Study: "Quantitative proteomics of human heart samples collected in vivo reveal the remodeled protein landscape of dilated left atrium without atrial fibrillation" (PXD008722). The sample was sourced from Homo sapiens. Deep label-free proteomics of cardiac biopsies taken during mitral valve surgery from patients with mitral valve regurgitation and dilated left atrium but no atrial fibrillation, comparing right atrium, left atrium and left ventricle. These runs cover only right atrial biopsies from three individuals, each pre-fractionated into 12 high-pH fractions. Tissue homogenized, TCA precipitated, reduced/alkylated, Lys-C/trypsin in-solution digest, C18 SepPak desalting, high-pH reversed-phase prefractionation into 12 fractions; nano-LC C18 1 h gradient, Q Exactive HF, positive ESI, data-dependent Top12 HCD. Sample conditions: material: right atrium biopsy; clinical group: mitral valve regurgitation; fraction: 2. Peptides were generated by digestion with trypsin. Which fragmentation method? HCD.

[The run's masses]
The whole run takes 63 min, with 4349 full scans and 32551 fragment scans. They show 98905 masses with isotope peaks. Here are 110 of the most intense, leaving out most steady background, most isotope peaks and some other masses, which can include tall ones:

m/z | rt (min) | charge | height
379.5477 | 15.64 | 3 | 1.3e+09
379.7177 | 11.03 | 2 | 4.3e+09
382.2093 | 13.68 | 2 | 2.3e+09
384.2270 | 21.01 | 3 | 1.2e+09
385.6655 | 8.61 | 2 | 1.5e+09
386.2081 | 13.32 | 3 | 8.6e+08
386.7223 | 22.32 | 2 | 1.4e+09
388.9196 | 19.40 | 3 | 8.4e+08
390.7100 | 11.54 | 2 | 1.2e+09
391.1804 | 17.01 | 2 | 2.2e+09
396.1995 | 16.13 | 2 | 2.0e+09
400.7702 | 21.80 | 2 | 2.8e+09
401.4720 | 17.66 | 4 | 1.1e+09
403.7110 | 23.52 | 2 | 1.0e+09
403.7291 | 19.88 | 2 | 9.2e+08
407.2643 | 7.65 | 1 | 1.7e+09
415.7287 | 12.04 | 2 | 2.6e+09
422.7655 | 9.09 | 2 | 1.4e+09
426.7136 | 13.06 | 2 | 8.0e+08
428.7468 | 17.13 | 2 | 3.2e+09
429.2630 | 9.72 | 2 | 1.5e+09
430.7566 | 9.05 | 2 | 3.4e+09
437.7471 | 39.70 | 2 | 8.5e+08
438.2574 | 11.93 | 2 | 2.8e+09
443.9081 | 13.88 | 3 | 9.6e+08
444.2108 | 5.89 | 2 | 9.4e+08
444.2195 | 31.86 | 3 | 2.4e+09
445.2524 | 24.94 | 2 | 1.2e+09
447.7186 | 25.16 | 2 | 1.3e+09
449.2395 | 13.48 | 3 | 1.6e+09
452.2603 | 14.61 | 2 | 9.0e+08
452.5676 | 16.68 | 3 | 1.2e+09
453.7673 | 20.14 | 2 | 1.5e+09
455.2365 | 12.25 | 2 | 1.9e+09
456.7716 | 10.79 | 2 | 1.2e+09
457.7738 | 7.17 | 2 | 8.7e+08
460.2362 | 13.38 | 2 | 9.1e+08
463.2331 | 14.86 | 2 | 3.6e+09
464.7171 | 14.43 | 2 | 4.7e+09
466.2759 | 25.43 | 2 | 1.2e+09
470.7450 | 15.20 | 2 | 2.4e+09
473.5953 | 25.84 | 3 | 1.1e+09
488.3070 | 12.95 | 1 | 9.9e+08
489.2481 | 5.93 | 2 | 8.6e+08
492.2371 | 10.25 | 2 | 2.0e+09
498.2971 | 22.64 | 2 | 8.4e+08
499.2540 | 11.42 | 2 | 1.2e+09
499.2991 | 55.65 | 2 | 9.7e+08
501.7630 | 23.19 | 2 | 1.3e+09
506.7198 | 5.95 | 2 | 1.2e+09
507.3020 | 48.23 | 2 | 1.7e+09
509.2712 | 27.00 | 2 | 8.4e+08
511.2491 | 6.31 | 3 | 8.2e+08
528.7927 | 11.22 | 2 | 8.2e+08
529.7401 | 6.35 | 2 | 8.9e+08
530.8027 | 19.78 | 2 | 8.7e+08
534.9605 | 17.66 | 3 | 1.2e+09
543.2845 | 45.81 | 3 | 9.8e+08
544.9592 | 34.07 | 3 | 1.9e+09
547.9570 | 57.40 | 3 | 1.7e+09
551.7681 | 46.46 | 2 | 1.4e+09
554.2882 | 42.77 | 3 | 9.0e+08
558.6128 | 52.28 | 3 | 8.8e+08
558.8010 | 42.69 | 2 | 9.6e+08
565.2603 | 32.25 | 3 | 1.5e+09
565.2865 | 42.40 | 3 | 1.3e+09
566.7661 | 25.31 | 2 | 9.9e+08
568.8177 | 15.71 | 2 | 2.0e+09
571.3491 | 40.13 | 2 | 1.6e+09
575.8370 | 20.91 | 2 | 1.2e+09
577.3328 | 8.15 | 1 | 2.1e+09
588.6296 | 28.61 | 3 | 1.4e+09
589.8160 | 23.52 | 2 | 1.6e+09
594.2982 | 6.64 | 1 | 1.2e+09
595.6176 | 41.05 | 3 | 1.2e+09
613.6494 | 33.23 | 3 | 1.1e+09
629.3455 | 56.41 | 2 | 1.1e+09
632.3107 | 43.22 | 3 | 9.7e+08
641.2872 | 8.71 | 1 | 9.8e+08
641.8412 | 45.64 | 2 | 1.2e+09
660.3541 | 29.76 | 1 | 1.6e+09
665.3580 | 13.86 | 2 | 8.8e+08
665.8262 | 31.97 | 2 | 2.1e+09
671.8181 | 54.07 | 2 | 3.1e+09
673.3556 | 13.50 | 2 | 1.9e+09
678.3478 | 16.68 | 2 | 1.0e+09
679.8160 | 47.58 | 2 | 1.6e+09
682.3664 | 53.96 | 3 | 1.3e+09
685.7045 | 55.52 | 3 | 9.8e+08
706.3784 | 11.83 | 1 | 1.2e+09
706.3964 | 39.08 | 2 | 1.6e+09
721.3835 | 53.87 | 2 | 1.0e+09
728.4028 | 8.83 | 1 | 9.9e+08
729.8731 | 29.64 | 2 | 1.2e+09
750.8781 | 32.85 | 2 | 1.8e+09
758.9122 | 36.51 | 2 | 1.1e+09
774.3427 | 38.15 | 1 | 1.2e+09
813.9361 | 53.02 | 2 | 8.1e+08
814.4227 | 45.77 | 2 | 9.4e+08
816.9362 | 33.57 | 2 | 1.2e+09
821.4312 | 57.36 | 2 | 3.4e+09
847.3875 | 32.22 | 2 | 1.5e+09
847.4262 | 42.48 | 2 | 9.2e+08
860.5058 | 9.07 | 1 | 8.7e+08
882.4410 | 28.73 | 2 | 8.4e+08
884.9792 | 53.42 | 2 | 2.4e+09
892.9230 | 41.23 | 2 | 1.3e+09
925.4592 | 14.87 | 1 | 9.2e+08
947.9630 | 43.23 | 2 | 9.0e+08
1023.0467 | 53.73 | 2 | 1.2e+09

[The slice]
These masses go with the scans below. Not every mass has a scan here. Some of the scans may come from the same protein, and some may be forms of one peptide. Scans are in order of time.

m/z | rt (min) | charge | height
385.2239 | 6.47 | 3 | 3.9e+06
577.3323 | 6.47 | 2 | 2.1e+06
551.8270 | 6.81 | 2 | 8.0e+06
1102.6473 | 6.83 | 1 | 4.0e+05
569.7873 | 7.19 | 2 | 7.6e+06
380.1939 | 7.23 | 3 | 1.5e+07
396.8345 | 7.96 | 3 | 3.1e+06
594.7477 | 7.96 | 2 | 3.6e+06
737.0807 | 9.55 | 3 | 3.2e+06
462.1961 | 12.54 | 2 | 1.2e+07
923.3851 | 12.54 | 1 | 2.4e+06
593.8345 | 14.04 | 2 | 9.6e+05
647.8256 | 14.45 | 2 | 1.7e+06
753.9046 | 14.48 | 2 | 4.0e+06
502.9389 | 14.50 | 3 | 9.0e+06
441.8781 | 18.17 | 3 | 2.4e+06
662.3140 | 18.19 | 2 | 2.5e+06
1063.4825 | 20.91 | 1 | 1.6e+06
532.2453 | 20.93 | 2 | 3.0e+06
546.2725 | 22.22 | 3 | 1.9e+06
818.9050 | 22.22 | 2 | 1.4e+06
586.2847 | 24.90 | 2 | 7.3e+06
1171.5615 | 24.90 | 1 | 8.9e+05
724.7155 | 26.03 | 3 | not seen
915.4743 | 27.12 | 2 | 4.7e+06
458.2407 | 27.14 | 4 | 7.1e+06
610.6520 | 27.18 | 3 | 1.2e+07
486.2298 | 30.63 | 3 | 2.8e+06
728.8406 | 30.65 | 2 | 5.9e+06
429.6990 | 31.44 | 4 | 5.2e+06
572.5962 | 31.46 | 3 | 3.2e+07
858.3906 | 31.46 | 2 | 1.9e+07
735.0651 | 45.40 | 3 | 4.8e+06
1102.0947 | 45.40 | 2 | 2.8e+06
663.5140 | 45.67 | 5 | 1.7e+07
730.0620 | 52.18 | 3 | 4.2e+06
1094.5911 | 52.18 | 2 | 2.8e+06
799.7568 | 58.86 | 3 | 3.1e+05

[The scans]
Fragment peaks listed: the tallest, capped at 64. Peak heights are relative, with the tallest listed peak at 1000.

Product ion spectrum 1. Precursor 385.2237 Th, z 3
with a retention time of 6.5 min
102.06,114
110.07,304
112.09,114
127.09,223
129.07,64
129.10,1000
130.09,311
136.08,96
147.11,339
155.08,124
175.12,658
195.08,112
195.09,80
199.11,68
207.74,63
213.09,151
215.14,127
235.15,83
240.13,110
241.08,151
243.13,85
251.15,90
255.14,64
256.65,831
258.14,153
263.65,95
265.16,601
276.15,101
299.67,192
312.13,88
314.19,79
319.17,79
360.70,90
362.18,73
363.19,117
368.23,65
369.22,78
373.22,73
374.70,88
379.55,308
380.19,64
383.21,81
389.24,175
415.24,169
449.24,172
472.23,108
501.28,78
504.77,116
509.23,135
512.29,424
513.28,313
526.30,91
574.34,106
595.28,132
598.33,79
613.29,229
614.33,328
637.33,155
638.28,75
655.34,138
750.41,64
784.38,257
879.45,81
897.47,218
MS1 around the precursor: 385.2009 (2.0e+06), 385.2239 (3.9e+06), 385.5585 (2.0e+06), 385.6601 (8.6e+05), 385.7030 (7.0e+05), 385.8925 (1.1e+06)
Sequence: KKLEEHLEK [0.99]
Fragment ions: {"147.11": "y1+", "276.15": "y2+", "389.24": "y3+", "526.30": "y4+", "263.65": "y4++", "655.34": "y5+", "784.38": "y6+", "897.47": "y7+", "449.24": "y7++", "513.28": "y8++", "129.10": "b2++", "383.21": "b6++", "130.09": "y1-NH3+", "258.14": "y2-H2O+", "637.33": "y5-H2O+", "319.17": "y5-H2O++", "879.45": "y7-H2O+", "504.77": "y8-NH3++", "374.70": "b6-NH3++", "379.55": "p-NH3+++", "215.14": "int(LE-CO)", "243.13": "int(LE)", "251.15": "int(HL)", "362.18": "int(EHL-H2O)", "380.19": "int(EHL)", "509.23": "int(LEEH)", "102.06": "Imm-E", "110.07": "Imm-H"}

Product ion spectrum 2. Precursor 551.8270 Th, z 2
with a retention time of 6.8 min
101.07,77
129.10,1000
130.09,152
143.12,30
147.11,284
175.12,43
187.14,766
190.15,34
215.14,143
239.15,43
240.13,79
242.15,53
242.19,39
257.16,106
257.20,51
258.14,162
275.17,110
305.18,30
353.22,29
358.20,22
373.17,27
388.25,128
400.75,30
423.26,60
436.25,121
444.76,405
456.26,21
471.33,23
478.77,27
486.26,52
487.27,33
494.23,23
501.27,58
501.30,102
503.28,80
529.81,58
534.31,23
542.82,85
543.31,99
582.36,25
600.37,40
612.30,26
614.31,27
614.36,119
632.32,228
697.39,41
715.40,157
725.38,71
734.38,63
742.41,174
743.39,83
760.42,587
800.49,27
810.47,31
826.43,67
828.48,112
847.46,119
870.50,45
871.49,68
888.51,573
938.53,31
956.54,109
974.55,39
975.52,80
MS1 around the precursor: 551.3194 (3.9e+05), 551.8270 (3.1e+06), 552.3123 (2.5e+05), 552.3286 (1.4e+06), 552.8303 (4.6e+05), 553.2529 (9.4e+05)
Sequence: TLKKEDIQK [0.99]
Fragment ions: {"147.11": "y1+", "275.17": "y2+", "388.25": "y3+", "503.28": "y4+", "632.32": "y5+", "760.42": "y6+", "888.51": "y7+", "444.76": "y7++", "501.30": "y8++", "215.14": "b2+", "471.33": "b4+", "600.37": "b5+", "715.40": "b6+", "358.20": "b6++", "828.48": "b7+", "956.54": "b8+", "478.77": "b8++", "129.10": "y1-H2O+", "130.09": "y1-NH3+", "257.16": "y2-H2O+", "258.14": "y2-NH3+", "486.26": "y4-NH3+", "614.31": "y5-H2O+", "742.41": "y6-H2O+", "743.39": "y6-NH3+", "870.50": "y7-H2O+", "871.49": "y7-NH3+", "436.25": "y7-NH3++", "582.36": "b5-H2O+", "697.39": "b6-H2O+", "810.47": "b7-H2O+", "938.53": "b8-H2O+", "187.14": "a2+", "800.49": "a7+", "542.82": "p-H2O++", "543.31": "p-NH3++", "242.15": "int(IQ)", "242.19": "int(LK)", "257.20": "int(KK)", "373.17": "int(KED)", "501.27": "int(KKED)", "101.07": "Imm-Q"}

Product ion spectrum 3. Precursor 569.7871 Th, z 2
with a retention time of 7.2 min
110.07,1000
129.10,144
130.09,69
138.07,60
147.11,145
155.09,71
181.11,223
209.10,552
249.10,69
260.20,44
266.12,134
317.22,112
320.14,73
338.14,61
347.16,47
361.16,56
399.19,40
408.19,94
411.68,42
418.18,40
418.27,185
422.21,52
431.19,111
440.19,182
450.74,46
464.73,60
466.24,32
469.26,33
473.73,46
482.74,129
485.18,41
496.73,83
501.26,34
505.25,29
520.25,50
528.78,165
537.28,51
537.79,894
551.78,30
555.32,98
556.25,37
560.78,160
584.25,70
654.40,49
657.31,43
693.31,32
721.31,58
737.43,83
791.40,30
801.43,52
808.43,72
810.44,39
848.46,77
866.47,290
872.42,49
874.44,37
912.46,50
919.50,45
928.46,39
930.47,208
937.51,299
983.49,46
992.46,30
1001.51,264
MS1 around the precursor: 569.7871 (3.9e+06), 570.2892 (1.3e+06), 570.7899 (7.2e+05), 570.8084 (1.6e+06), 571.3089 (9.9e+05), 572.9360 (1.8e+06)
Sequence: HAEM[Oxidation]VHTGLK [0.99]
Fragment ions: {"147.11": "y1+", "260.20": "y2+", "317.22": "y3+", "418.27": "y4+", "555.32": "y5+", "654.40": "y6+", "801.43": "y7+", "930.47": "y8+", "1001.51": "y9+", "501.26": "y9++", "209.10": "b2+", "338.14": "b3+", "485.18": "b4+", "584.25": "b5+", "721.31": "b6+", "361.16": "b6++", "411.68": "b7++", "440.19": "b8++", "992.46": "b9+", "496.73": "b9++", "129.10": "y1-H2O+", "130.09": "y1-NH3+", "737.43": "y7-CH4SO+", "866.47": "y8-CH4SO+", "912.46": "y8-H2O+", "937.51": "y9-CH4SO+", "983.49": "y9-H2O+", "469.26": "y9-CH4SO++", "320.14": "b3-H2O+", "520.25": "b5-CH4SO+", "657.31": "b6-CH4SO+", "431.19": "b8-H2O++", "928.46": "b9-CH4SO+", "181.11": "a2+", "556.25": "a5+", "693.31": "a6+", "537.79": "p-CH4SO++", "560.78": "p-H2O++", "110.07": "Imm-H"}

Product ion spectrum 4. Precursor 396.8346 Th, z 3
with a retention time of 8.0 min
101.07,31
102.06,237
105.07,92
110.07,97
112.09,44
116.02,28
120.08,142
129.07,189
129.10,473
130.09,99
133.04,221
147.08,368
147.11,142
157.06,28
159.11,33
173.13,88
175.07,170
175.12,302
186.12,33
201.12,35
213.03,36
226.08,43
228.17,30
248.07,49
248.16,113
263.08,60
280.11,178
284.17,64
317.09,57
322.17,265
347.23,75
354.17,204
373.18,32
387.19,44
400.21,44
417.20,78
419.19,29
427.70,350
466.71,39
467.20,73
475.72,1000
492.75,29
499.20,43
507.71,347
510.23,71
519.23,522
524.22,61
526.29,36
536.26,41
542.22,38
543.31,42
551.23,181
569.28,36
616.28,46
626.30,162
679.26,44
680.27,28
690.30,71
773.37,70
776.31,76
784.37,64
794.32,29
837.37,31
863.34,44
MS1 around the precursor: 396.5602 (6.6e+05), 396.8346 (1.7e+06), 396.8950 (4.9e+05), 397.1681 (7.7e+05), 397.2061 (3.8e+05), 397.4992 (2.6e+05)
Sequence: SSC[Carbamidomethyl]FGGRM[Oxidation]DR [0.99]
Fragment ions: {"175.12": "y1+", "354.17": "y6++", "427.70": "y7++", "507.71": "y8++", "551.23": "y9++", "175.07": "b2+", "373.18": "y3-CH4SO+", "690.30": "y6-NH3+", "322.17": "y6-CH4SO++", "837.37": "y7-NH3+", "419.19": "y7-NH3++", "475.72": "y8-CH4SO++", "499.20": "y8-NH3++", "519.23": "y9-CH4SO++", "542.22": "y9-H2O++", "157.06": "b2-H2O+", "317.09": "b3-H2O+", "147.08": "a2+", "112.09": "Imm-R-NH3", "120.08": "Imm-F", "133.04": "Imm-C(cam)"}

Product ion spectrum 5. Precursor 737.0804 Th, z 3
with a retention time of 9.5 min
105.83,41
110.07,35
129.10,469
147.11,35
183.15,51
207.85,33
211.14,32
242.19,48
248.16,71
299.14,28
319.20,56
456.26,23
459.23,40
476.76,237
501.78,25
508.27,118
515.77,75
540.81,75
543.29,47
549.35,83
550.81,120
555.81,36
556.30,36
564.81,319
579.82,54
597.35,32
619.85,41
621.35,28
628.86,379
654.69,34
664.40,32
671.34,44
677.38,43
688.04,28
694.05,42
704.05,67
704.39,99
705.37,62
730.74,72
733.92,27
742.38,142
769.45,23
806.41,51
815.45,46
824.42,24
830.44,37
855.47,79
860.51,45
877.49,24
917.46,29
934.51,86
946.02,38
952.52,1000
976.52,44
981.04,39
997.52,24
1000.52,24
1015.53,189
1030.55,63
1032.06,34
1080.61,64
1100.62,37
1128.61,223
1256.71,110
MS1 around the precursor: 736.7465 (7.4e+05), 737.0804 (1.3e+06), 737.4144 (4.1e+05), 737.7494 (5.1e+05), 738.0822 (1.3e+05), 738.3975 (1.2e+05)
Sequence: unknown

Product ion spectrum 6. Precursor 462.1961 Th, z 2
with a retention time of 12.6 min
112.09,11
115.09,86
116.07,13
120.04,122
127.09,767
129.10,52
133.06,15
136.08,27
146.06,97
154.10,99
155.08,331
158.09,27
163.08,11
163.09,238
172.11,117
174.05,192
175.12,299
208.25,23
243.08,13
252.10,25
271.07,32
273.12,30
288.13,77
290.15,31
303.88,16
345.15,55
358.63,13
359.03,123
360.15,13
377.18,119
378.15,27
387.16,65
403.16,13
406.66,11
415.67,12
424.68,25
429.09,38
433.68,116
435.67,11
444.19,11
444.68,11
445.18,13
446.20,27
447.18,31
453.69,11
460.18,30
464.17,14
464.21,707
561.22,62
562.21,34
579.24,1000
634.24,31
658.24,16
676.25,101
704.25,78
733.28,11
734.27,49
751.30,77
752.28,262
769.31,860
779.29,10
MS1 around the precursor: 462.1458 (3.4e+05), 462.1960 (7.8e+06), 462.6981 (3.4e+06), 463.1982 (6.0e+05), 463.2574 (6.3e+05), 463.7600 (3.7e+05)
Sequence: GPW[Trp->Kynurenin]DSSDR [0.90]
Fragment ions: {"175.12": "y1+", "290.15": "y2+", "377.18": "y3+", "464.21": "y4+", "579.24": "y5+", "769.31": "y6+", "433.68": "y7++", "155.08": "b2+", "345.15": "b3+", "460.18": "b4+", "634.24": "b6+", "158.09": "y1-NH3+", "273.12": "y2-NH3+", "360.15": "y3-NH3+", "446.20": "y4-H2O+", "447.18": "y4-NH3+", "561.22": "y5-H2O+", "562.21": "y5-NH3+", "751.30": "y6-H2O+", "752.28": "y6-NH3+", "424.68": "y7-H2O++", "127.09": "a2+", "288.13": "int(PW[Trp->Kynurenin])", "403.16": "int(PW[Trp->Kynurenin]D)", "112.09": "Imm-R-NH3"}

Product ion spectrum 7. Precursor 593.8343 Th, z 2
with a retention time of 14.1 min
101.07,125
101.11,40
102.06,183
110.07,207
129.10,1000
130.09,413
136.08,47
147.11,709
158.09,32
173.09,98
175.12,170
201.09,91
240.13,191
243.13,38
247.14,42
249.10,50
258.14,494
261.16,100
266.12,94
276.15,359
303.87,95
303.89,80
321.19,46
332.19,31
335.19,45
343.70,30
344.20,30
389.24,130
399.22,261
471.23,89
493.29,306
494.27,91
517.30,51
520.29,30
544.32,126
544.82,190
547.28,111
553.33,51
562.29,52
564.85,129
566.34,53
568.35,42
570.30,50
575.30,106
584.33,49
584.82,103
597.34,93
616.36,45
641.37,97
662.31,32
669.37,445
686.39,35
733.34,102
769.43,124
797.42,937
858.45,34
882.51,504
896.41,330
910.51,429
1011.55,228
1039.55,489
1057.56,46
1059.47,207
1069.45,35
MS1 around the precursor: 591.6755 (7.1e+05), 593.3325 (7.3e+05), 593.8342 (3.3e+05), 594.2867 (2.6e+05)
Sequence: AENRVVQIEK picked at isotope +1 [0.99]
Fragment ions: {"147.11": "y1+", "276.15": "y2+", "389.24": "y3+", "517.30": "y4+", "616.36": "y5+", "493.29": "y8++", "201.09": "b2+", "471.23": "b4+", "570.30": "b5+", "669.37": "b6+", "335.19": "b6++", "797.42": "b7+", "399.22": "b7++", "910.51": "b8+", "1039.55": "b9+", "129.10": "y1-H2O+", "130.09": "y1-NH3+", "258.14": "y2-H2O+", "173.09": "a2+", "641.37": "a6+", "769.43": "a7+", "882.51": "a8+", "1011.55": "a9+", "584.33": "p-H2O++", "584.82": "p-NH3++", "243.13": "int(IE)", "101.07": "Imm-Q", "101.11": "Imm-K", "102.06": "Imm-E"}

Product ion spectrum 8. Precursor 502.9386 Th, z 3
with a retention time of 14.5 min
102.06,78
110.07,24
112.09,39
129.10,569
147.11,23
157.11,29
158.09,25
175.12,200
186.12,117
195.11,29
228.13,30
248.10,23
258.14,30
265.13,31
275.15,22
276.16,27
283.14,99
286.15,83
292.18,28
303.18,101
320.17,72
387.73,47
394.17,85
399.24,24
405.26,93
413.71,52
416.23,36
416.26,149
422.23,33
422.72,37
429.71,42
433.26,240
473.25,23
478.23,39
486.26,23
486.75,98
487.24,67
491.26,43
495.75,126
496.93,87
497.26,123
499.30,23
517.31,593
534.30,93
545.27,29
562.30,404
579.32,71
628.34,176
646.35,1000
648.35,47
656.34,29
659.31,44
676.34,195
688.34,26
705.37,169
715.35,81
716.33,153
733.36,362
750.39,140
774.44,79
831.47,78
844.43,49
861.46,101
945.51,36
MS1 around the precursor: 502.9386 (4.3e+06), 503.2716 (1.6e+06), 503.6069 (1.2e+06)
Sequence: RYLENGKETLQR [0.99]
Fragment ions: {"175.12": "y1+", "303.18": "y2+", "416.26": "y3+", "517.31": "y4+", "646.35": "y5+", "774.44": "y6+", "387.73": "y6++", "831.47": "y7+", "416.23": "y7++", "945.51": "y8+", "320.17": "b2+", "433.26": "b3+", "562.30": "b4+", "676.34": "b5+", "733.36": "b6+", "861.46": "b7+", "495.75": "b8++", "157.11": "y1-H2O+", "158.09": "y1-NH3+", "286.15": "y2-NH3+", "399.24": "y3-NH3+", "499.30": "y4-H2O+", "628.34": "y5-H2O+", "545.27": "b4-NH3+", "659.31": "b5-NH3+", "715.35": "b6-H2O+", "716.33": "b6-NH3+", "844.43": "b7-NH3+", "422.23": "b7-H2O++", "422.72": "b7-NH3++", "486.75": "b8-H2O++", "487.24": "b8-NH3++", "292.18": "a2+", "405.26": "a3+", "534.30": "a4+", "648.35": "a5+", "705.37": "a6+", "496.93": "p-H2O+++", "497.26": "p-NH3+++", "186.12": "int(GK)", "258.14": "int(KE)", "102.06": "Imm-E", "112.09": "Imm-R-NH3"}

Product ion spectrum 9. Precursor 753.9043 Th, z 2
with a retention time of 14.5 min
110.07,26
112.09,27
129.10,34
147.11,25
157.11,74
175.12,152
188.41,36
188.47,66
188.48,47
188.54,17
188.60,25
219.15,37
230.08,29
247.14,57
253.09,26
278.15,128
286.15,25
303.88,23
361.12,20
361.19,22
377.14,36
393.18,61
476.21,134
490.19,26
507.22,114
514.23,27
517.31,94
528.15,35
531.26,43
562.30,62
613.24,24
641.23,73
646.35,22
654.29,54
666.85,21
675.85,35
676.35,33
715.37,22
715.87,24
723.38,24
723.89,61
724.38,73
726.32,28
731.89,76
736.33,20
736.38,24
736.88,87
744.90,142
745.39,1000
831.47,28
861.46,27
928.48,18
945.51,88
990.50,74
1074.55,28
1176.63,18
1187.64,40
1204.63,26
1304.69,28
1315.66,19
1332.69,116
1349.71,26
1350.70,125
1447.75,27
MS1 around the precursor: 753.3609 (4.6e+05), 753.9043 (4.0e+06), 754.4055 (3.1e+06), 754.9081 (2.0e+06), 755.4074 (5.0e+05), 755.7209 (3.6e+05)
The same neutral mass as scan 8, at another charge and at about the same time. Shared peaks include scan 8's b4+, b5+, b7+, y1+, y4+, y5+, y7+ and y8+.
Sequence: RYLENGKETLQR [0.99]
Fragment ions: {"175.12": "y1+", "517.31": "y4+", "646.35": "y5+", "831.47": "y7+", "945.51": "y8+", "1074.55": "y9+", "1187.64": "y10+", "1350.70": "y11+", "675.85": "y11++", "562.30": "b4+", "676.35": "b5+", "861.46": "b7+", "990.50": "b8+", "1204.63": "b10+", "1332.69": "b11+", "666.85": "b11++", "157.11": "y1-H2O+", "286.15": "y2-NH3+", "928.48": "y8-NH3+", "1315.66": "b11-NH3+", "1176.63": "a10+", "1304.69": "a11+", "744.90": "p-H2O++", "745.39": "p-NH3++", "112.09": "Imm-R-NH3"}

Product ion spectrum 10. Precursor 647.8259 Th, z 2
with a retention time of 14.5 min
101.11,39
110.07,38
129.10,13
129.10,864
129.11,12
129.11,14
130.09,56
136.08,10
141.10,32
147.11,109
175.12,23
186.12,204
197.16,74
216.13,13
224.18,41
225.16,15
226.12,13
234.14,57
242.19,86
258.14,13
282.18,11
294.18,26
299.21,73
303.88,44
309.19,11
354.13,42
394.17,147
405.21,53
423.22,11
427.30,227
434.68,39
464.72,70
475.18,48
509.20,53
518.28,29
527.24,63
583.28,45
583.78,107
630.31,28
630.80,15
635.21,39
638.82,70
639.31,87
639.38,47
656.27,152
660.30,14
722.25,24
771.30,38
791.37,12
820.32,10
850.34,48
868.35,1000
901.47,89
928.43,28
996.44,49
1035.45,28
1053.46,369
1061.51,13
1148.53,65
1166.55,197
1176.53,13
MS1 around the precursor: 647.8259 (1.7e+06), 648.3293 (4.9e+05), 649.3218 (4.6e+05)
Sequence: KLGKPDFDC[Carbamidomethyl]SK [0.99]
Fragment ions: {"147.11": "y1+", "234.14": "y2+", "394.17": "y3+", "509.20": "y4+", "656.27": "y5+", "771.30": "y6+", "868.35": "y7+", "434.68": "y7++", "996.44": "y8+", "1053.46": "y9+", "527.24": "y9++", "1166.55": "y10+", "583.78": "y10++", "242.19": "b2+", "299.21": "b3+", "427.30": "b4+", "639.38": "b6+", "901.47": "b8+", "1061.51": "b9+", "1148.53": "b10+", "129.10": "y1-H2O+", "130.09": "y1-NH3+", "216.13": "y2-H2O+", "850.34": "y7-H2O+", "1035.45": "y9-H2O+", "224.18": "b2-H2O+", "225.16": "b2-NH3+", "282.18": "b3-NH3+", "101.11": "a1+", "638.82": "p-H2O++", "639.31": "p-NH3++", "186.12": "int(GK)", "475.18": "int(PDFD)", "635.21": "int(PDFDC[Carbamidomethyl])", "722.25": "int(PDFDC[Carbamidomethyl]S)"}

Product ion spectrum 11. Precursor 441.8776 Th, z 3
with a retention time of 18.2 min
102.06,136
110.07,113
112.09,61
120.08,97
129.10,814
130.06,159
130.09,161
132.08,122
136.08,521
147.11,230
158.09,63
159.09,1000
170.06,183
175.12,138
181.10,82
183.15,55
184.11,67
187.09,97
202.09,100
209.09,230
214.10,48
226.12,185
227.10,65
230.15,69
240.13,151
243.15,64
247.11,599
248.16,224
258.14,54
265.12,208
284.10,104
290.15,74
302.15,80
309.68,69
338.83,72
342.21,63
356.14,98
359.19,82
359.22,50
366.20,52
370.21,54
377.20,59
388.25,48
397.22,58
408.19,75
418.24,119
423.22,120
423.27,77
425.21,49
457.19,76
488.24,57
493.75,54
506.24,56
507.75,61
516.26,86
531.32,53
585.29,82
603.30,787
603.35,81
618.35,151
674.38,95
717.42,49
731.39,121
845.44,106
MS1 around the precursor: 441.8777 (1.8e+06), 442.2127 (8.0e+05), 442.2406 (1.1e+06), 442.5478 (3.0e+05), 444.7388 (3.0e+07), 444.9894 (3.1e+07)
Sequence: EYWNKPEETK [0.99]
Fragment ions: {"147.11": "y1+", "248.16": "y2+", "377.20": "y3+", "506.24": "y4+", "603.30": "y5+", "302.15": "y5++", "731.39": "y6+", "366.20": "y6++", "845.44": "y7+", "423.22": "y7++", "516.26": "y8++", "129.10": "y1-H2O+", "130.09": "y1-NH3+", "230.15": "y2-H2O+", "359.19": "y3-H2O+", "488.24": "y4-H2O+", "585.29": "y5-H2O+", "507.75": "y8-NH3++", "102.06": "a1+", "265.12": "a2+", "209.09": "int(PE-H2O)", "227.10": "int(PE)", "243.15": "int(NK)", "356.14": "int(PEE)", "457.19": "int(PEET)", "136.08": "Imm-Y", "159.09": "Imm-W"}

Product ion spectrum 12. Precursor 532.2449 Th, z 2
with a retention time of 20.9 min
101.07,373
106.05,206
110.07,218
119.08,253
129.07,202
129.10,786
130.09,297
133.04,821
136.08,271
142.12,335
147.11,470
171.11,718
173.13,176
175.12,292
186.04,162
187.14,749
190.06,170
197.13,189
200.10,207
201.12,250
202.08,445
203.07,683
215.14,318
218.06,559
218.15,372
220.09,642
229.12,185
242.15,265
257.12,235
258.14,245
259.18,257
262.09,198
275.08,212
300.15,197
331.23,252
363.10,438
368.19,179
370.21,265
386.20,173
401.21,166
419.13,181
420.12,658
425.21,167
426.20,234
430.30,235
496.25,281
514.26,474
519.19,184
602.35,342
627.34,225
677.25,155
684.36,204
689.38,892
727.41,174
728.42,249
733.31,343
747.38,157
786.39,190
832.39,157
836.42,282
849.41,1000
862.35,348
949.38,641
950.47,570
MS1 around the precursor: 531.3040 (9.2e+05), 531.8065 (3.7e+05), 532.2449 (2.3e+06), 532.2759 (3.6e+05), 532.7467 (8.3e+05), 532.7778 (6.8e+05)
Sequence: IGAQSGLGC[Carbamidomethyl]NS [0.99]
Fragment ions: {"106.05": "y1+", "220.09": "y2+", "171.11": "b2+", "242.15": "b3+", "370.21": "b4+", "514.26": "b6+", "627.34": "b7+", "684.36": "b8+", "202.08": "y2-H2O+", "203.07": "y2-NH3+", "363.10": "y3-NH3+", "419.13": "y4-H2O+", "420.12": "y4-NH3+", "677.25": "y7-NH3+", "496.25": "b6-H2O+", "257.12": "int(GAQ)", "258.14": "int(SGL)", "386.20": "int(QSGL)", "101.07": "Imm-Q", "133.04": "Imm-C(cam)"}

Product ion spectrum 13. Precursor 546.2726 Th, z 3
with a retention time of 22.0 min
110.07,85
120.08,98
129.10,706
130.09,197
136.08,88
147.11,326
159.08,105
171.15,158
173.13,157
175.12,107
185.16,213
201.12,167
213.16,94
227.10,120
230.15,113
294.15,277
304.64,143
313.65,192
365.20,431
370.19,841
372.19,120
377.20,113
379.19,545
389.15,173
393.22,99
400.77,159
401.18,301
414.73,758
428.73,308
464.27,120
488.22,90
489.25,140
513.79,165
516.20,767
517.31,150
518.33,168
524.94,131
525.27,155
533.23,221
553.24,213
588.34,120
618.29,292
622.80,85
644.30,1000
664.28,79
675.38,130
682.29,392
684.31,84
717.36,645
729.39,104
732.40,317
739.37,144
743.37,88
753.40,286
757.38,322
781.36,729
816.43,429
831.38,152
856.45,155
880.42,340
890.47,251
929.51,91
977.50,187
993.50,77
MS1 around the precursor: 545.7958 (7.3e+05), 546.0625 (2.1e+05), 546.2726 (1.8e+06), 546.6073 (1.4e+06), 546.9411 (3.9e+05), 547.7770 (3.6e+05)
Sequence: REDDKLVVEC[Carbamidomethyl]VM[Oxidation]K [0.99]
Fragment ions: {"147.11": "y1+", "294.15": "y2+", "393.22": "y3+", "553.24": "y4+", "682.29": "y5+", "781.36": "y6+", "880.42": "y7+", "993.50": "y8+", "401.18": "b3+", "516.20": "b4+", "644.30": "b5+", "757.38": "b6+", "379.19": "b6++", "856.45": "b7+", "428.73": "b7++", "622.80": "b10++", "129.10": "y1-H2O+", "130.09": "y1-NH3+", "230.15": "y2-CH4SO+", "489.25": "y4-CH4SO+", "618.29": "y5-CH4SO+", "664.28": "y5-H2O+", "717.36": "y6-CH4SO+", "816.43": "y7-CH4SO+", "929.51": "y8-CH4SO+", "313.65": "b5-H2O++", "739.37": "b6-H2O+", "370.19": "b6-H2O++", "729.39": "a6+", "524.94": "p-CH4SO+++", "185.16": "int(LV-CO)", "213.16": "int(LV)", "389.15": "int(VEC[Carbamidomethyl])", "488.22": "int(VVEC[Carbamidomethyl])", "525.27": "p-CH4SO+++ iso1"}

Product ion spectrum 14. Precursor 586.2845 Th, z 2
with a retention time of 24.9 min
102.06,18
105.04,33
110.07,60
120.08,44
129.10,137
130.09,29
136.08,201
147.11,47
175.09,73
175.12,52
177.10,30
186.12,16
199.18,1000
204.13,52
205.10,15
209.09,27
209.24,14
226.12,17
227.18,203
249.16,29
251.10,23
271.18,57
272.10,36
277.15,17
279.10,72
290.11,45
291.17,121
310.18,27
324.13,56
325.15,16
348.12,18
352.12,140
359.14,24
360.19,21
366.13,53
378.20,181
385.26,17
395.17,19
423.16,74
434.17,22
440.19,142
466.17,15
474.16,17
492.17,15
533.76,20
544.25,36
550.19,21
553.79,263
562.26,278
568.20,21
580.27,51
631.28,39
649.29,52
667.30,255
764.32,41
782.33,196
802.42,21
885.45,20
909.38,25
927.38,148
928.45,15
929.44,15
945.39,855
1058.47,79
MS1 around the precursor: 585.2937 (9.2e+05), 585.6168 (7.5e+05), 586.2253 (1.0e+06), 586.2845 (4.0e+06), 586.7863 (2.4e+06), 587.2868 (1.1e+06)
Sequence: LIYDSW[Oxidation]SSGK [0.90]
Fragment ions: {"147.11": "y1+", "204.13": "y2+", "291.17": "y3+", "378.20": "y4+", "580.27": "y5+", "667.30": "y6+", "782.33": "y7+", "945.39": "y8+", "1058.47": "y9+", "227.18": "b2+", "129.10": "y1-H2O+", "130.09": "y1-NH3+", "186.12": "y2-H2O+", "360.19": "y4-H2O+", "562.26": "y5-H2O+", "649.29": "y6-H2O+", "325.15": "y6-H2O++", "764.32": "y7-H2O+", "927.38": "y8-H2O+", "199.18": "a2+", "249.16": "int(IY-CO)", "251.10": "int(YD-CO)", "272.10": "int(SW[Oxidation]-H2O)", "277.15": "int(IY)", "279.10": "int(YD)", "290.11": "int(SW[Oxidation])", "348.12": "int(YDS-H2O)", "366.13": "int(YDS)", "434.17": "int(W[Oxidation]SSG)", "492.17": "int(DSW[Oxidation]S)", "568.20": "int(YDSW[Oxidation])", "136.08": "Imm-Y"}

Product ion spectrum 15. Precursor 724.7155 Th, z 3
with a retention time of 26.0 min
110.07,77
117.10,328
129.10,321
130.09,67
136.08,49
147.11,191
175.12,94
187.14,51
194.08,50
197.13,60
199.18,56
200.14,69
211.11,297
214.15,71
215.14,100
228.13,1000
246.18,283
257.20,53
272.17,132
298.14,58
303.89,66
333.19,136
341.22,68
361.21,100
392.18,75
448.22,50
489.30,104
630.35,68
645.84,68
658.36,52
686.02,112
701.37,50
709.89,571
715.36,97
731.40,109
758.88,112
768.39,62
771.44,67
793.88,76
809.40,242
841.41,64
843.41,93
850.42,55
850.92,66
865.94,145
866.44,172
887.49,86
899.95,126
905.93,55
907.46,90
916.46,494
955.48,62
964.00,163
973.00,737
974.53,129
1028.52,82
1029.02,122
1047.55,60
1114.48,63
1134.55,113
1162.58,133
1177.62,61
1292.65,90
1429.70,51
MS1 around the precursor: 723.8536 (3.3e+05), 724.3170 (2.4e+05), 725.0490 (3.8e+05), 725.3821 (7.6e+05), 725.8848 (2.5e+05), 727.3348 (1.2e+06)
Sequence: VQITLTSHDC[Carbamidomethyl]GELTKKDVK [0.99]
Fragment ions: {"147.11": "y1+", "246.18": "y2+", "361.21": "y3+", "489.30": "y4+", "1177.62": "y10+", "1292.65": "y11+", "1429.70": "y12+", "715.36": "y12++", "758.88": "y13++", "809.40": "y14++", "865.94": "y15++", "916.46": "y16++", "973.00": "y17++", "228.13": "b2+", "341.22": "b3+", "129.10": "y1-H2O+", "130.09": "y1-NH3+", "907.46": "y16-H2O++", "1028.52": "y18-NH3++", "211.11": "b2-NH3+", "200.14": "a2+", "187.14": "int(IT-CO)", "197.13": "int(IT-H2O)", "215.14": "int(IT)", "257.20": "int(KK)", "110.07": "Imm-H", "866.44": "y15++ iso1", "1029.02": "y18-NH3++ iso1"}

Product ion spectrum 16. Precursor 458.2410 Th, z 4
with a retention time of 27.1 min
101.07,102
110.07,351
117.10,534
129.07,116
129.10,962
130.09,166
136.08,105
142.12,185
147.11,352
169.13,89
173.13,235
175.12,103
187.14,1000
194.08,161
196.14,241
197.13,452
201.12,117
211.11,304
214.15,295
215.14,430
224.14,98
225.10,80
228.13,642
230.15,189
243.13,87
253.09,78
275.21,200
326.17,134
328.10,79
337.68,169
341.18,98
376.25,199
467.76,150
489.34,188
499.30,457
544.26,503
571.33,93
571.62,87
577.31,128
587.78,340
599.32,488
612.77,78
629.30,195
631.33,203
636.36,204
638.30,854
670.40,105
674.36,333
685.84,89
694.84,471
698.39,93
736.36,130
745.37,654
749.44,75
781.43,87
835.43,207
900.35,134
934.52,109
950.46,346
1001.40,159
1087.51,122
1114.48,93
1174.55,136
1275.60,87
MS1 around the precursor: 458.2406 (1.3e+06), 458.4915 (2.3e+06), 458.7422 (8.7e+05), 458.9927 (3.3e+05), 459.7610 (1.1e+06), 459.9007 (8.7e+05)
Against scan 15, the neutral mass is about 342.19 Da lighter. The peaks in common include scan 15's b2+ and y1+. Moved by the same mass, divided by the ion's charge: scan 15's y10+ to 835.43 (y7+ here), y11+ to 950.46 (y8+ here), y12+ to 1087.51 (y9+ here), y12++ to 544.26 (y9++ here), y13++ to 587.78 (y10++ here).
Sequence: VQITLTSHDC[Carbamidomethyl]GELTKK [0.99]
Fragment ions: {"147.11": "y1+", "275.21": "y2+", "376.25": "y3+", "489.34": "y4+", "835.43": "y7+", "950.46": "y8+", "1087.51": "y9+", "544.26": "y9++", "1174.55": "y10+", "587.78": "y10++", "1275.60": "y11+", "638.30": "y11++", "694.84": "y12++", "745.37": "y13++", "228.13": "b2+", "129.10": "y1-H2O+", "130.09": "y1-NH3+", "629.30": "y11-H2O++", "685.84": "y12-H2O++", "736.36": "y13-H2O++", "211.11": "b2-NH3+", "187.14": "int(IT-CO)", "197.13": "int(IT-H2O)", "215.14": "int(IT)", "225.10": "int(SH)", "230.15": "int(TK)", "243.13": "int(EL)", "253.09": "int(HD)", "101.07": "Imm-Q", "110.07": "Imm-H"}
Looks chimeric with: RLQGSGVTVNALHPGVAR [z=4] - y1+ 175.12, y5+ 499.30, b6+ 599.32, y6+ 636.36, b7+ 698.39, y7+ 749.44, y9+ 934.52

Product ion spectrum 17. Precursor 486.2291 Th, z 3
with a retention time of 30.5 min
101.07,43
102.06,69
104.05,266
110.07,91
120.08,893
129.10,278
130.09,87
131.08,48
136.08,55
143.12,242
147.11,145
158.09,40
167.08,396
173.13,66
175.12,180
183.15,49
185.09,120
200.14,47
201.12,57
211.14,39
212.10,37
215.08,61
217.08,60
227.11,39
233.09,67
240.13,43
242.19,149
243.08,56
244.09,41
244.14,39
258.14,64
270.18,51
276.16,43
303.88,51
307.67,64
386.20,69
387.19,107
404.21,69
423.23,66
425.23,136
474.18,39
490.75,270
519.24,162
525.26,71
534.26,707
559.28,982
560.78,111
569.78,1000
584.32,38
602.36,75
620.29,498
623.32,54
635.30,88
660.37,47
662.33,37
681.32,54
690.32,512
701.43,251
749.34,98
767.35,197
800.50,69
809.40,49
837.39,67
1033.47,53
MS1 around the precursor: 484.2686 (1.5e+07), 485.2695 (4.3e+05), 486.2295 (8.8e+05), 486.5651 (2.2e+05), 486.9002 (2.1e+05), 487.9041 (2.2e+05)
Sequence: SRVTDMFTDQEK [0.99]
Fragment ions: {"147.11": "y1+", "276.16": "y2+", "404.21": "y3+", "519.24": "y4+", "620.29": "y5+", "767.35": "y6+", "244.14": "b2+", "559.28": "b5+", "690.32": "b6+", "837.39": "b7+", "129.10": "y1-H2O+", "130.09": "y1-NH3+", "258.14": "y2-H2O+", "386.20": "y3-H2O+", "387.19": "y3-NH3+", "749.34": "y6-H2O+", "227.11": "b2-NH3+", "662.33": "a6+", "809.40": "a7+", "173.13": "int(VT-CO)", "201.12": "int(VT)", "217.08": "int(TD)", "244.09": "int(DQ)", "474.18": "int(TDQE)", "101.07": "Imm-Q", "102.06": "Imm-E", "104.05": "Imm-M", "120.08": "Imm-F"}

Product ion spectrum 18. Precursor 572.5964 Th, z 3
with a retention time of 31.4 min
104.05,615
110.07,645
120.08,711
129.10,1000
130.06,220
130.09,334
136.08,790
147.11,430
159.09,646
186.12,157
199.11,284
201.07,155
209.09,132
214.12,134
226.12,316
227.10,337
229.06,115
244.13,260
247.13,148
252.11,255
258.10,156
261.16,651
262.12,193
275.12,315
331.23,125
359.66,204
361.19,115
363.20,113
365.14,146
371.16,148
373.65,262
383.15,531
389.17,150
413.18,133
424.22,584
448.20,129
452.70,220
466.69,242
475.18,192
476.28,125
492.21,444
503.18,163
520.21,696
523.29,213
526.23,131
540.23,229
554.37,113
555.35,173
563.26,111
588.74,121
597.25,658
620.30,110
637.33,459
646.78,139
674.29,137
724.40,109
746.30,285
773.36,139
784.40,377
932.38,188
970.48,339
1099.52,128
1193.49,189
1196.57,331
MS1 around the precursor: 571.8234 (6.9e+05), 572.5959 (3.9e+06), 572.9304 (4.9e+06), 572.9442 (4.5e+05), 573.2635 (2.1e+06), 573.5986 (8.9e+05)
Sequence: MNHHPEWFNVYNK [0.99]
Fragment ions: {"147.11": "y1+", "261.16": "y2+", "424.22": "y3+", "523.29": "y4+", "637.33": "y5+", "784.40": "y6+", "970.48": "y7+", "1099.52": "y8+", "1196.57": "y9+", "383.15": "b3+", "520.21": "b4+", "746.30": "b6+", "373.65": "b6++", "932.38": "b7+", "466.69": "b7++", "540.23": "b8++", "1193.49": "b9+", "597.25": "b9++", "646.78": "b10++", "129.10": "y1-H2O+", "130.09": "y1-NH3+", "244.13": "y2-NH3+", "620.30": "y5-NH3+", "229.06": "b2-NH3+", "365.14": "b3-H2O+", "503.18": "b4-NH3+", "588.74": "b9-NH3++", "492.21": "a4+", "186.12": "int(NV-CO)", "199.11": "int(PE-CO)", "209.09": "int(PE-H2O)", "214.12": "int(NV)", "227.10": "int(PE)", "247.13": "int(HH-CO)", "252.11": "int(NH)", "262.12": "int(FN)", "275.12": "int(HH)", "361.19": "int(FNV)", "389.17": "int(NHH)", "413.18": "int(PEW)", "448.20": "int(WFN)", "674.29": "int(PEWFN)", "773.36": "int(PEWFNV)", "104.05": "Imm-M", "110.07": "Imm-H", "120.08": "Imm-F", "136.08": "Imm-Y", "159.09": "Imm-W"}

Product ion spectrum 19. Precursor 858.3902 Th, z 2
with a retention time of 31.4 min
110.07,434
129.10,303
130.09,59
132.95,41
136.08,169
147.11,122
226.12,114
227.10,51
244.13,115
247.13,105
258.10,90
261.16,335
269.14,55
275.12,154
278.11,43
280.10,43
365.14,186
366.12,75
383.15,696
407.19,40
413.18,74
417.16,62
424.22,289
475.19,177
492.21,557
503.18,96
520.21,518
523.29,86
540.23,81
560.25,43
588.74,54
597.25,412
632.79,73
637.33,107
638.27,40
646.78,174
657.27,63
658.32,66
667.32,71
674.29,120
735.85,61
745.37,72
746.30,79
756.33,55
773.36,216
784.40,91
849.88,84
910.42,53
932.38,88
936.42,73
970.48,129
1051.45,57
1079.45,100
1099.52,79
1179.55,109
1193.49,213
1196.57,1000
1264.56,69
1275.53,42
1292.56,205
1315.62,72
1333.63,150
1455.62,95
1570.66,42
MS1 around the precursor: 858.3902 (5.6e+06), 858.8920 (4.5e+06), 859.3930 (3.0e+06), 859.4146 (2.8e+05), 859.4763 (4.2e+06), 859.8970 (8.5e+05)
Same neutral mass as scan 18, in a different charge state and at about the same time. Recurring here: scan 18's y2+, y3+, y4+, y5+, y6+, y7+, y8+ and y9+.
Sequence: MNHHPEWFNVYNK [0.99]
Fragment ions: {"147.11": "y1+", "261.16": "y2+", "424.22": "y3+", "523.29": "y4+", "637.33": "y5+", "784.40": "y6+", "970.48": "y7+", "1099.52": "y8+", "1196.57": "y9+", "1333.63": "y10+", "667.32": "y10++", "735.85": "y11++", "383.15": "b3+", "520.21": "b4+", "746.30": "b6+", "932.38": "b7+", "1079.45": "b8+", "540.23": "b8++", "1193.49": "b9+", "597.25": "b9++", "1292.56": "b10+", "646.78": "b10++", "1455.62": "b11+", "129.10": "y1-H2O+", "130.09": "y1-NH3+", "244.13": "y2-NH3+", "407.19": "y3-NH3+", "1179.55": "y9-NH3+", "1315.62": "y10-H2O+", "658.32": "y10-H2O++", "365.14": "b3-H2O+", "366.12": "b3-NH3+", "503.18": "b4-NH3+", "588.74": "b9-NH3++", "1275.53": "b10-NH3+", "638.27": "b10-NH3++", "492.21": "a4+", "1051.45": "a8+", "1264.56": "a10+", "849.88": "p-NH3++", "227.10": "int(PE)", "247.13": "int(HH-CO)", "275.12": "int(HH)", "278.11": "int(YN)", "413.18": "int(PEW)", "560.25": "int(PEWF)", "674.29": "int(PEWFN)", "773.36": "int(PEWFNV)", "110.07": "Imm-H", "136.08": "Imm-Y"}

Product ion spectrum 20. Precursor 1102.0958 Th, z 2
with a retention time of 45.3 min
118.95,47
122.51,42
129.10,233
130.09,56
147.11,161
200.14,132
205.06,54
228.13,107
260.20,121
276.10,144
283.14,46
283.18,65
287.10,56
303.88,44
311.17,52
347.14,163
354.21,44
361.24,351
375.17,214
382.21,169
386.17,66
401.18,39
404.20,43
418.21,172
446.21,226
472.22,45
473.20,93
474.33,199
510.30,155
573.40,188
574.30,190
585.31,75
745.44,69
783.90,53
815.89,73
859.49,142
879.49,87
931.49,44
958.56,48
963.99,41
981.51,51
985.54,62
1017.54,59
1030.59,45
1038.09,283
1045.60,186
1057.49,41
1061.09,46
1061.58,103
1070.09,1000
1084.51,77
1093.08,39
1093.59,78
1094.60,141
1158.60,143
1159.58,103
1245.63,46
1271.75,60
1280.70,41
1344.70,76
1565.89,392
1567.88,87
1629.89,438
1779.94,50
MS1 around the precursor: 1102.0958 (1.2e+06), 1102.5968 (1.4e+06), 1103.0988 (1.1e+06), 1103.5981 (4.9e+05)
Sequence: VAGM[Oxidation]AKPNM[Oxidation]IISVNGDVITIK [0.99]
Fragment ions: {"147.11": "y1+", "260.20": "y2+", "361.24": "y3+", "474.33": "y4+", "573.40": "y5+", "745.44": "y7+", "859.49": "y8+", "958.56": "y9+", "1271.75": "y12+", "1629.89": "y15+", "879.49": "y16++", "228.13": "b3+", "375.17": "b4+", "446.21": "b5+", "574.30": "b6+", "1158.60": "b11+", "1245.63": "b12+", "1344.70": "b13+", "129.10": "y1-H2O+", "130.09": "y1-NH3+", "1565.89": "y15-CH4SO+", "311.17": "b4-CH4SO+", "382.21": "b5-CH4SO+", "510.30": "b6-CH4SO+", "981.51": "b10-CH4SO+", "1094.60": "b11-CH4SO+", "1280.70": "b13-CH4SO+", "963.99": "b19-NH3++", "200.14": "a3+", "418.21": "a5+", "1070.09": "p-CH4SO++", "1093.08": "p-H2O++", "1093.59": "p-NH3++", "205.06": "int(GM[Oxidation])", "276.10": "int(AGM[Oxidation])", "287.10": "int(NGD)", "347.14": "int(AGM[Oxidation]A)", "386.17": "int(VNGD)", "404.20": "int(GM[Oxidation]AK)", "472.22": "int(PNM[Oxidation]I)", "585.31": "int(PNM[Oxidation]II)"}

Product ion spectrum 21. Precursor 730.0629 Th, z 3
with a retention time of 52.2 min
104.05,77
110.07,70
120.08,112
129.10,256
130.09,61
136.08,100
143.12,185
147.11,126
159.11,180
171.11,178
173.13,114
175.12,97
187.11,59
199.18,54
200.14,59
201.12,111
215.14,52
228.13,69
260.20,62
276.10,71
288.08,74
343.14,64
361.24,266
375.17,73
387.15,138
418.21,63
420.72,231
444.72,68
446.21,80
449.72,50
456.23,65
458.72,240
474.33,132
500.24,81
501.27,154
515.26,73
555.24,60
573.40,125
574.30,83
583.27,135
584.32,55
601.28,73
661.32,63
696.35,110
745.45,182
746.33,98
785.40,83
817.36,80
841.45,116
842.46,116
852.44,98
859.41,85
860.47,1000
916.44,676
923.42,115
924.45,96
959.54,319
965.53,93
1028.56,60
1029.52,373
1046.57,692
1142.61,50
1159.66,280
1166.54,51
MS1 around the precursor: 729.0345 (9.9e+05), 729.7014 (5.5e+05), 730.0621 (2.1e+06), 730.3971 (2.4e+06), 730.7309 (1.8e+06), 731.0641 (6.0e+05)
Compared with scan 20, the neutral mass is about 15.01 Da lighter. Recurring here: scan 20's b5+, b6+, y1+, y2+, y3+, y4+, y5+ and y7+.
Sequence: VAGM[Oxidation]AKPNMIISVN[Deamidated]GDVITIK [0.99]
Fragment ions: {"147.11": "y1+", "260.20": "y2+", "361.24": "y3+", "474.33": "y4+", "573.40": "y5+", "745.45": "y7+", "860.47": "y8+", "959.54": "y9+", "1046.57": "y10+", "1159.66": "y11+", "171.11": "b2+", "228.13": "b3+", "375.17": "b4+", "446.21": "b5+", "574.30": "b6+", "785.40": "b8+", "916.44": "b9+", "458.72": "b9++", "1029.52": "b10+", "515.26": "b10++", "1142.61": "b11+", "129.10": "y1-H2O+", "130.09": "y1-NH3+", "842.46": "y8-H2O+", "1028.56": "y10-H2O+", "852.44": "b9-CH4SO+", "449.72": "b9-H2O++", "965.53": "b10-CH4SO+", "143.12": "a2+", "200.14": "a3+", "418.21": "a5+", "159.11": "int(SV-CO)", "173.13": "int(IS-CO)", "187.11": "int(SV)", "201.12": "int(IS)", "215.14": "int(IT)", "276.10": "int(AGM[Oxidation])", "288.08": "int(N[Deamidated]GD)", "343.14": "int(PNM)", "387.15": "int(VN[Deamidated]GD)", "456.23": "int(PNMI)", "104.05": "Imm-M"}

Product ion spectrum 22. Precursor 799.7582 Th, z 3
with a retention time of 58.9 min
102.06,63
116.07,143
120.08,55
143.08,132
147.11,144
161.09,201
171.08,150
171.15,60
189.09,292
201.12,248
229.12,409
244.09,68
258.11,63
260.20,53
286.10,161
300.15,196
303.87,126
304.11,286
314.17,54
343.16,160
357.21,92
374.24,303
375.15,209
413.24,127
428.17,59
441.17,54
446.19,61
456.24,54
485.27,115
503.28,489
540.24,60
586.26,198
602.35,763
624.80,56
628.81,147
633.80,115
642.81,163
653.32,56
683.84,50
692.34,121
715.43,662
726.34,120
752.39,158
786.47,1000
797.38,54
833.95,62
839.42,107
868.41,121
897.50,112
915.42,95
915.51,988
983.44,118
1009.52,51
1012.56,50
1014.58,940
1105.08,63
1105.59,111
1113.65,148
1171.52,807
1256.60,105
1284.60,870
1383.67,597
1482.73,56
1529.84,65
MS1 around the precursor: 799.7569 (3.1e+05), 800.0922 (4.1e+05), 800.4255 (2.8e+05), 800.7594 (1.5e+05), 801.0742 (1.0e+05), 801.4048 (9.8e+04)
Sequence: STDAASVVHSTDLVVEAIVENLK [0.99]
Fragment ions: {"147.11": "y1+", "260.20": "y2+", "374.24": "y3+", "503.28": "y4+", "602.35": "y5+", "715.43": "y6+", "786.47": "y7+", "915.51": "y8+", "1014.58": "y9+", "1113.65": "y10+", "1529.84": "y14+", "833.95": "y15++", "1105.08": "y21++", "189.09": "b2+", "304.11": "b3+", "375.15": "b4+", "446.19": "b5+", "868.41": "b9+", "1171.52": "b12+", "586.26": "b12++", "1284.60": "b13+", "642.81": "b13++", "1383.67": "b14+", "692.34": "b14++", "1482.73": "b15+", "357.21": "y3-NH3+", "485.27": "y4-H2O+", "897.50": "y8-H2O+", "171.08": "b2-H2O+", "286.10": "b3-H2O+", "428.17": "b5-H2O+", "633.80": "b13-H2O++", "797.38": "b16-H2O++", "161.09": "a2+", "1256.60": "a13+", "143.08": "int(AA)", "201.12": "int(DL-CO)", "229.12": "int(DL)", "244.09": "int(EN)", "258.11": "int(DAA)", "300.15": "int(VEA)", "314.17": "int(EAI)", "343.16": "int(VEN)", "413.24": "int(VEAI)", "441.17": "int(HSTD)", "456.24": "int(IVEN)", "102.06": "Imm-E", "1105.59": "y21++ iso1"}

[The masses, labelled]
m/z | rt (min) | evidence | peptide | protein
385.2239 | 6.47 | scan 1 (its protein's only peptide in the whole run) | KKLEEHLEK | HOOK3 (rests on one peptide)
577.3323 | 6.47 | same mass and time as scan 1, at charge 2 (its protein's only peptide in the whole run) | KKLEEHLEK | HOOK3 (rests on one peptide)
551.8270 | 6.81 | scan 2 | TLKKEDIQK | XRCC5
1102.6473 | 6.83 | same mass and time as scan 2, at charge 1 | TLKKEDIQK | XRCC5
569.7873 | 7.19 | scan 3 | HAEM[Oxidation]VHTGLK | CAP1
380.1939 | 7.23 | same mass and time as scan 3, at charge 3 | HAEM[Oxidation]VHTGLK | CAP1
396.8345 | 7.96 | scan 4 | SSC[Carbamidomethyl]FGGRM[Oxidation]DR | NPPA
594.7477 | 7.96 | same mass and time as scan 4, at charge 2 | SSC[Carbamidomethyl]FGGRM[Oxidation]DR | NPPA
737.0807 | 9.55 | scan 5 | no label | -
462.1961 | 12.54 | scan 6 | GPW[Trp->Kynurenin]DSSDR | NPPA
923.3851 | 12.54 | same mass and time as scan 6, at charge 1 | GPW[Trp->Kynurenin]DSSDR | NPPA
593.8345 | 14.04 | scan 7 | AENRVVQIEK picked at isotope +1 | ROCK1
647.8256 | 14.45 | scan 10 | KLGKPDFDC[Carbamidomethyl]SK | GFER
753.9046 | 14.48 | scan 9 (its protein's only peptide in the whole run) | RYLENGKETLQR | HLA-C (or a close relative) (rests on one peptide)
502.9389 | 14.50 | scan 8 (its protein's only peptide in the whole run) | RYLENGKETLQR | HLA-C (or a close relative) (rests on one peptide)
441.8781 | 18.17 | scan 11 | EYWNKPEETK | ACSF3
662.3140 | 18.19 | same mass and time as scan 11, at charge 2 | EYWNKPEETK | ACSF3
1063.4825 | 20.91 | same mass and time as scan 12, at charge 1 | IGAQSGLGC[Carbamidomethyl]NS | NPPA
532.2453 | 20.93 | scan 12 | IGAQSGLGC[Carbamidomethyl]NS | NPPA
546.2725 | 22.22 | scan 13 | REDDKLVVEC[Carbamidomethyl]VM[Oxidation]K | FABP4
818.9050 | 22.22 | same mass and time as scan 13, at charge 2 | REDDKLVVEC[Carbamidomethyl]VM[Oxidation]K | FABP4
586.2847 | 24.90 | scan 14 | LIYDSW[Oxidation]SSGK | CRYM
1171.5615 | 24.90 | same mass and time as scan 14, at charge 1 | LIYDSW[Oxidation]SSGK | CRYM
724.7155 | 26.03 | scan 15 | VQITLTSHDC[Carbamidomethyl]GELTKKDVK | PCBD2
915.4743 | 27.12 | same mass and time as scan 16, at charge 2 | VQITLTSHDC[Carbamidomethyl]GELTKK | PCBD2
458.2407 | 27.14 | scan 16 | VQITLTSHDC[Carbamidomethyl]GELTKK | PCBD2
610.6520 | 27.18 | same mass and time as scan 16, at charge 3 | VQITLTSHDC[Carbamidomethyl]GELTKK | PCBD2
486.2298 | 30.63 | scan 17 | SRVTDMFTDQEK | CCDC90B
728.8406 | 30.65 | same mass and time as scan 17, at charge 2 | SRVTDMFTDQEK | CCDC90B
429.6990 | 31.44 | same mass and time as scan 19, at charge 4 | MNHHPEWFNVYNK | PCBD2
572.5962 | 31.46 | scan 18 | MNHHPEWFNVYNK | PCBD2
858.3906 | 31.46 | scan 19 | MNHHPEWFNVYNK | PCBD2
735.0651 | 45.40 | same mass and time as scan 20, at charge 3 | VAGM[Oxidation]AKPNM[Oxidation]IISVNGDVITIK | FABP4
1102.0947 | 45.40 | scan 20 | VAGM[Oxidation]AKPNM[Oxidation]IISVNGDVITIK | FABP4
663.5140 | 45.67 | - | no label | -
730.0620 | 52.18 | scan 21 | VAGM[Oxidation]AKPNMIISVN[Deamidated]GDVITIK | FABP4
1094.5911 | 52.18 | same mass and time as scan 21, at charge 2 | VAGM[Oxidation]AKPNMIISVN[Deamidated]GDVITIK | FABP4
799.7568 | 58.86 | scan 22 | STDAASVVHSTDLVVEAIVENLK | HADH

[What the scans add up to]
- Scans 4, 6 and 12: 3 peptides of Natriuretic peptides A (NPPA, P01160). These scans cover residues 100-107 and 128-148 of its 151 residues.
- Scans 13, 20 and 21: 2 peptides of Fatty acid-binding protein, adipocyte (FABP4, P15090). These scans cover residues 33-53 and 109-121 of its 132 residues.
- Scans 15, 16, 18 and 19: 3 peptides of Pterin-4-alpha-carbinolamine dehydratase 2 (PCBD2, Q9H0N5). These scans cover residues 87-118 of its 130 residues.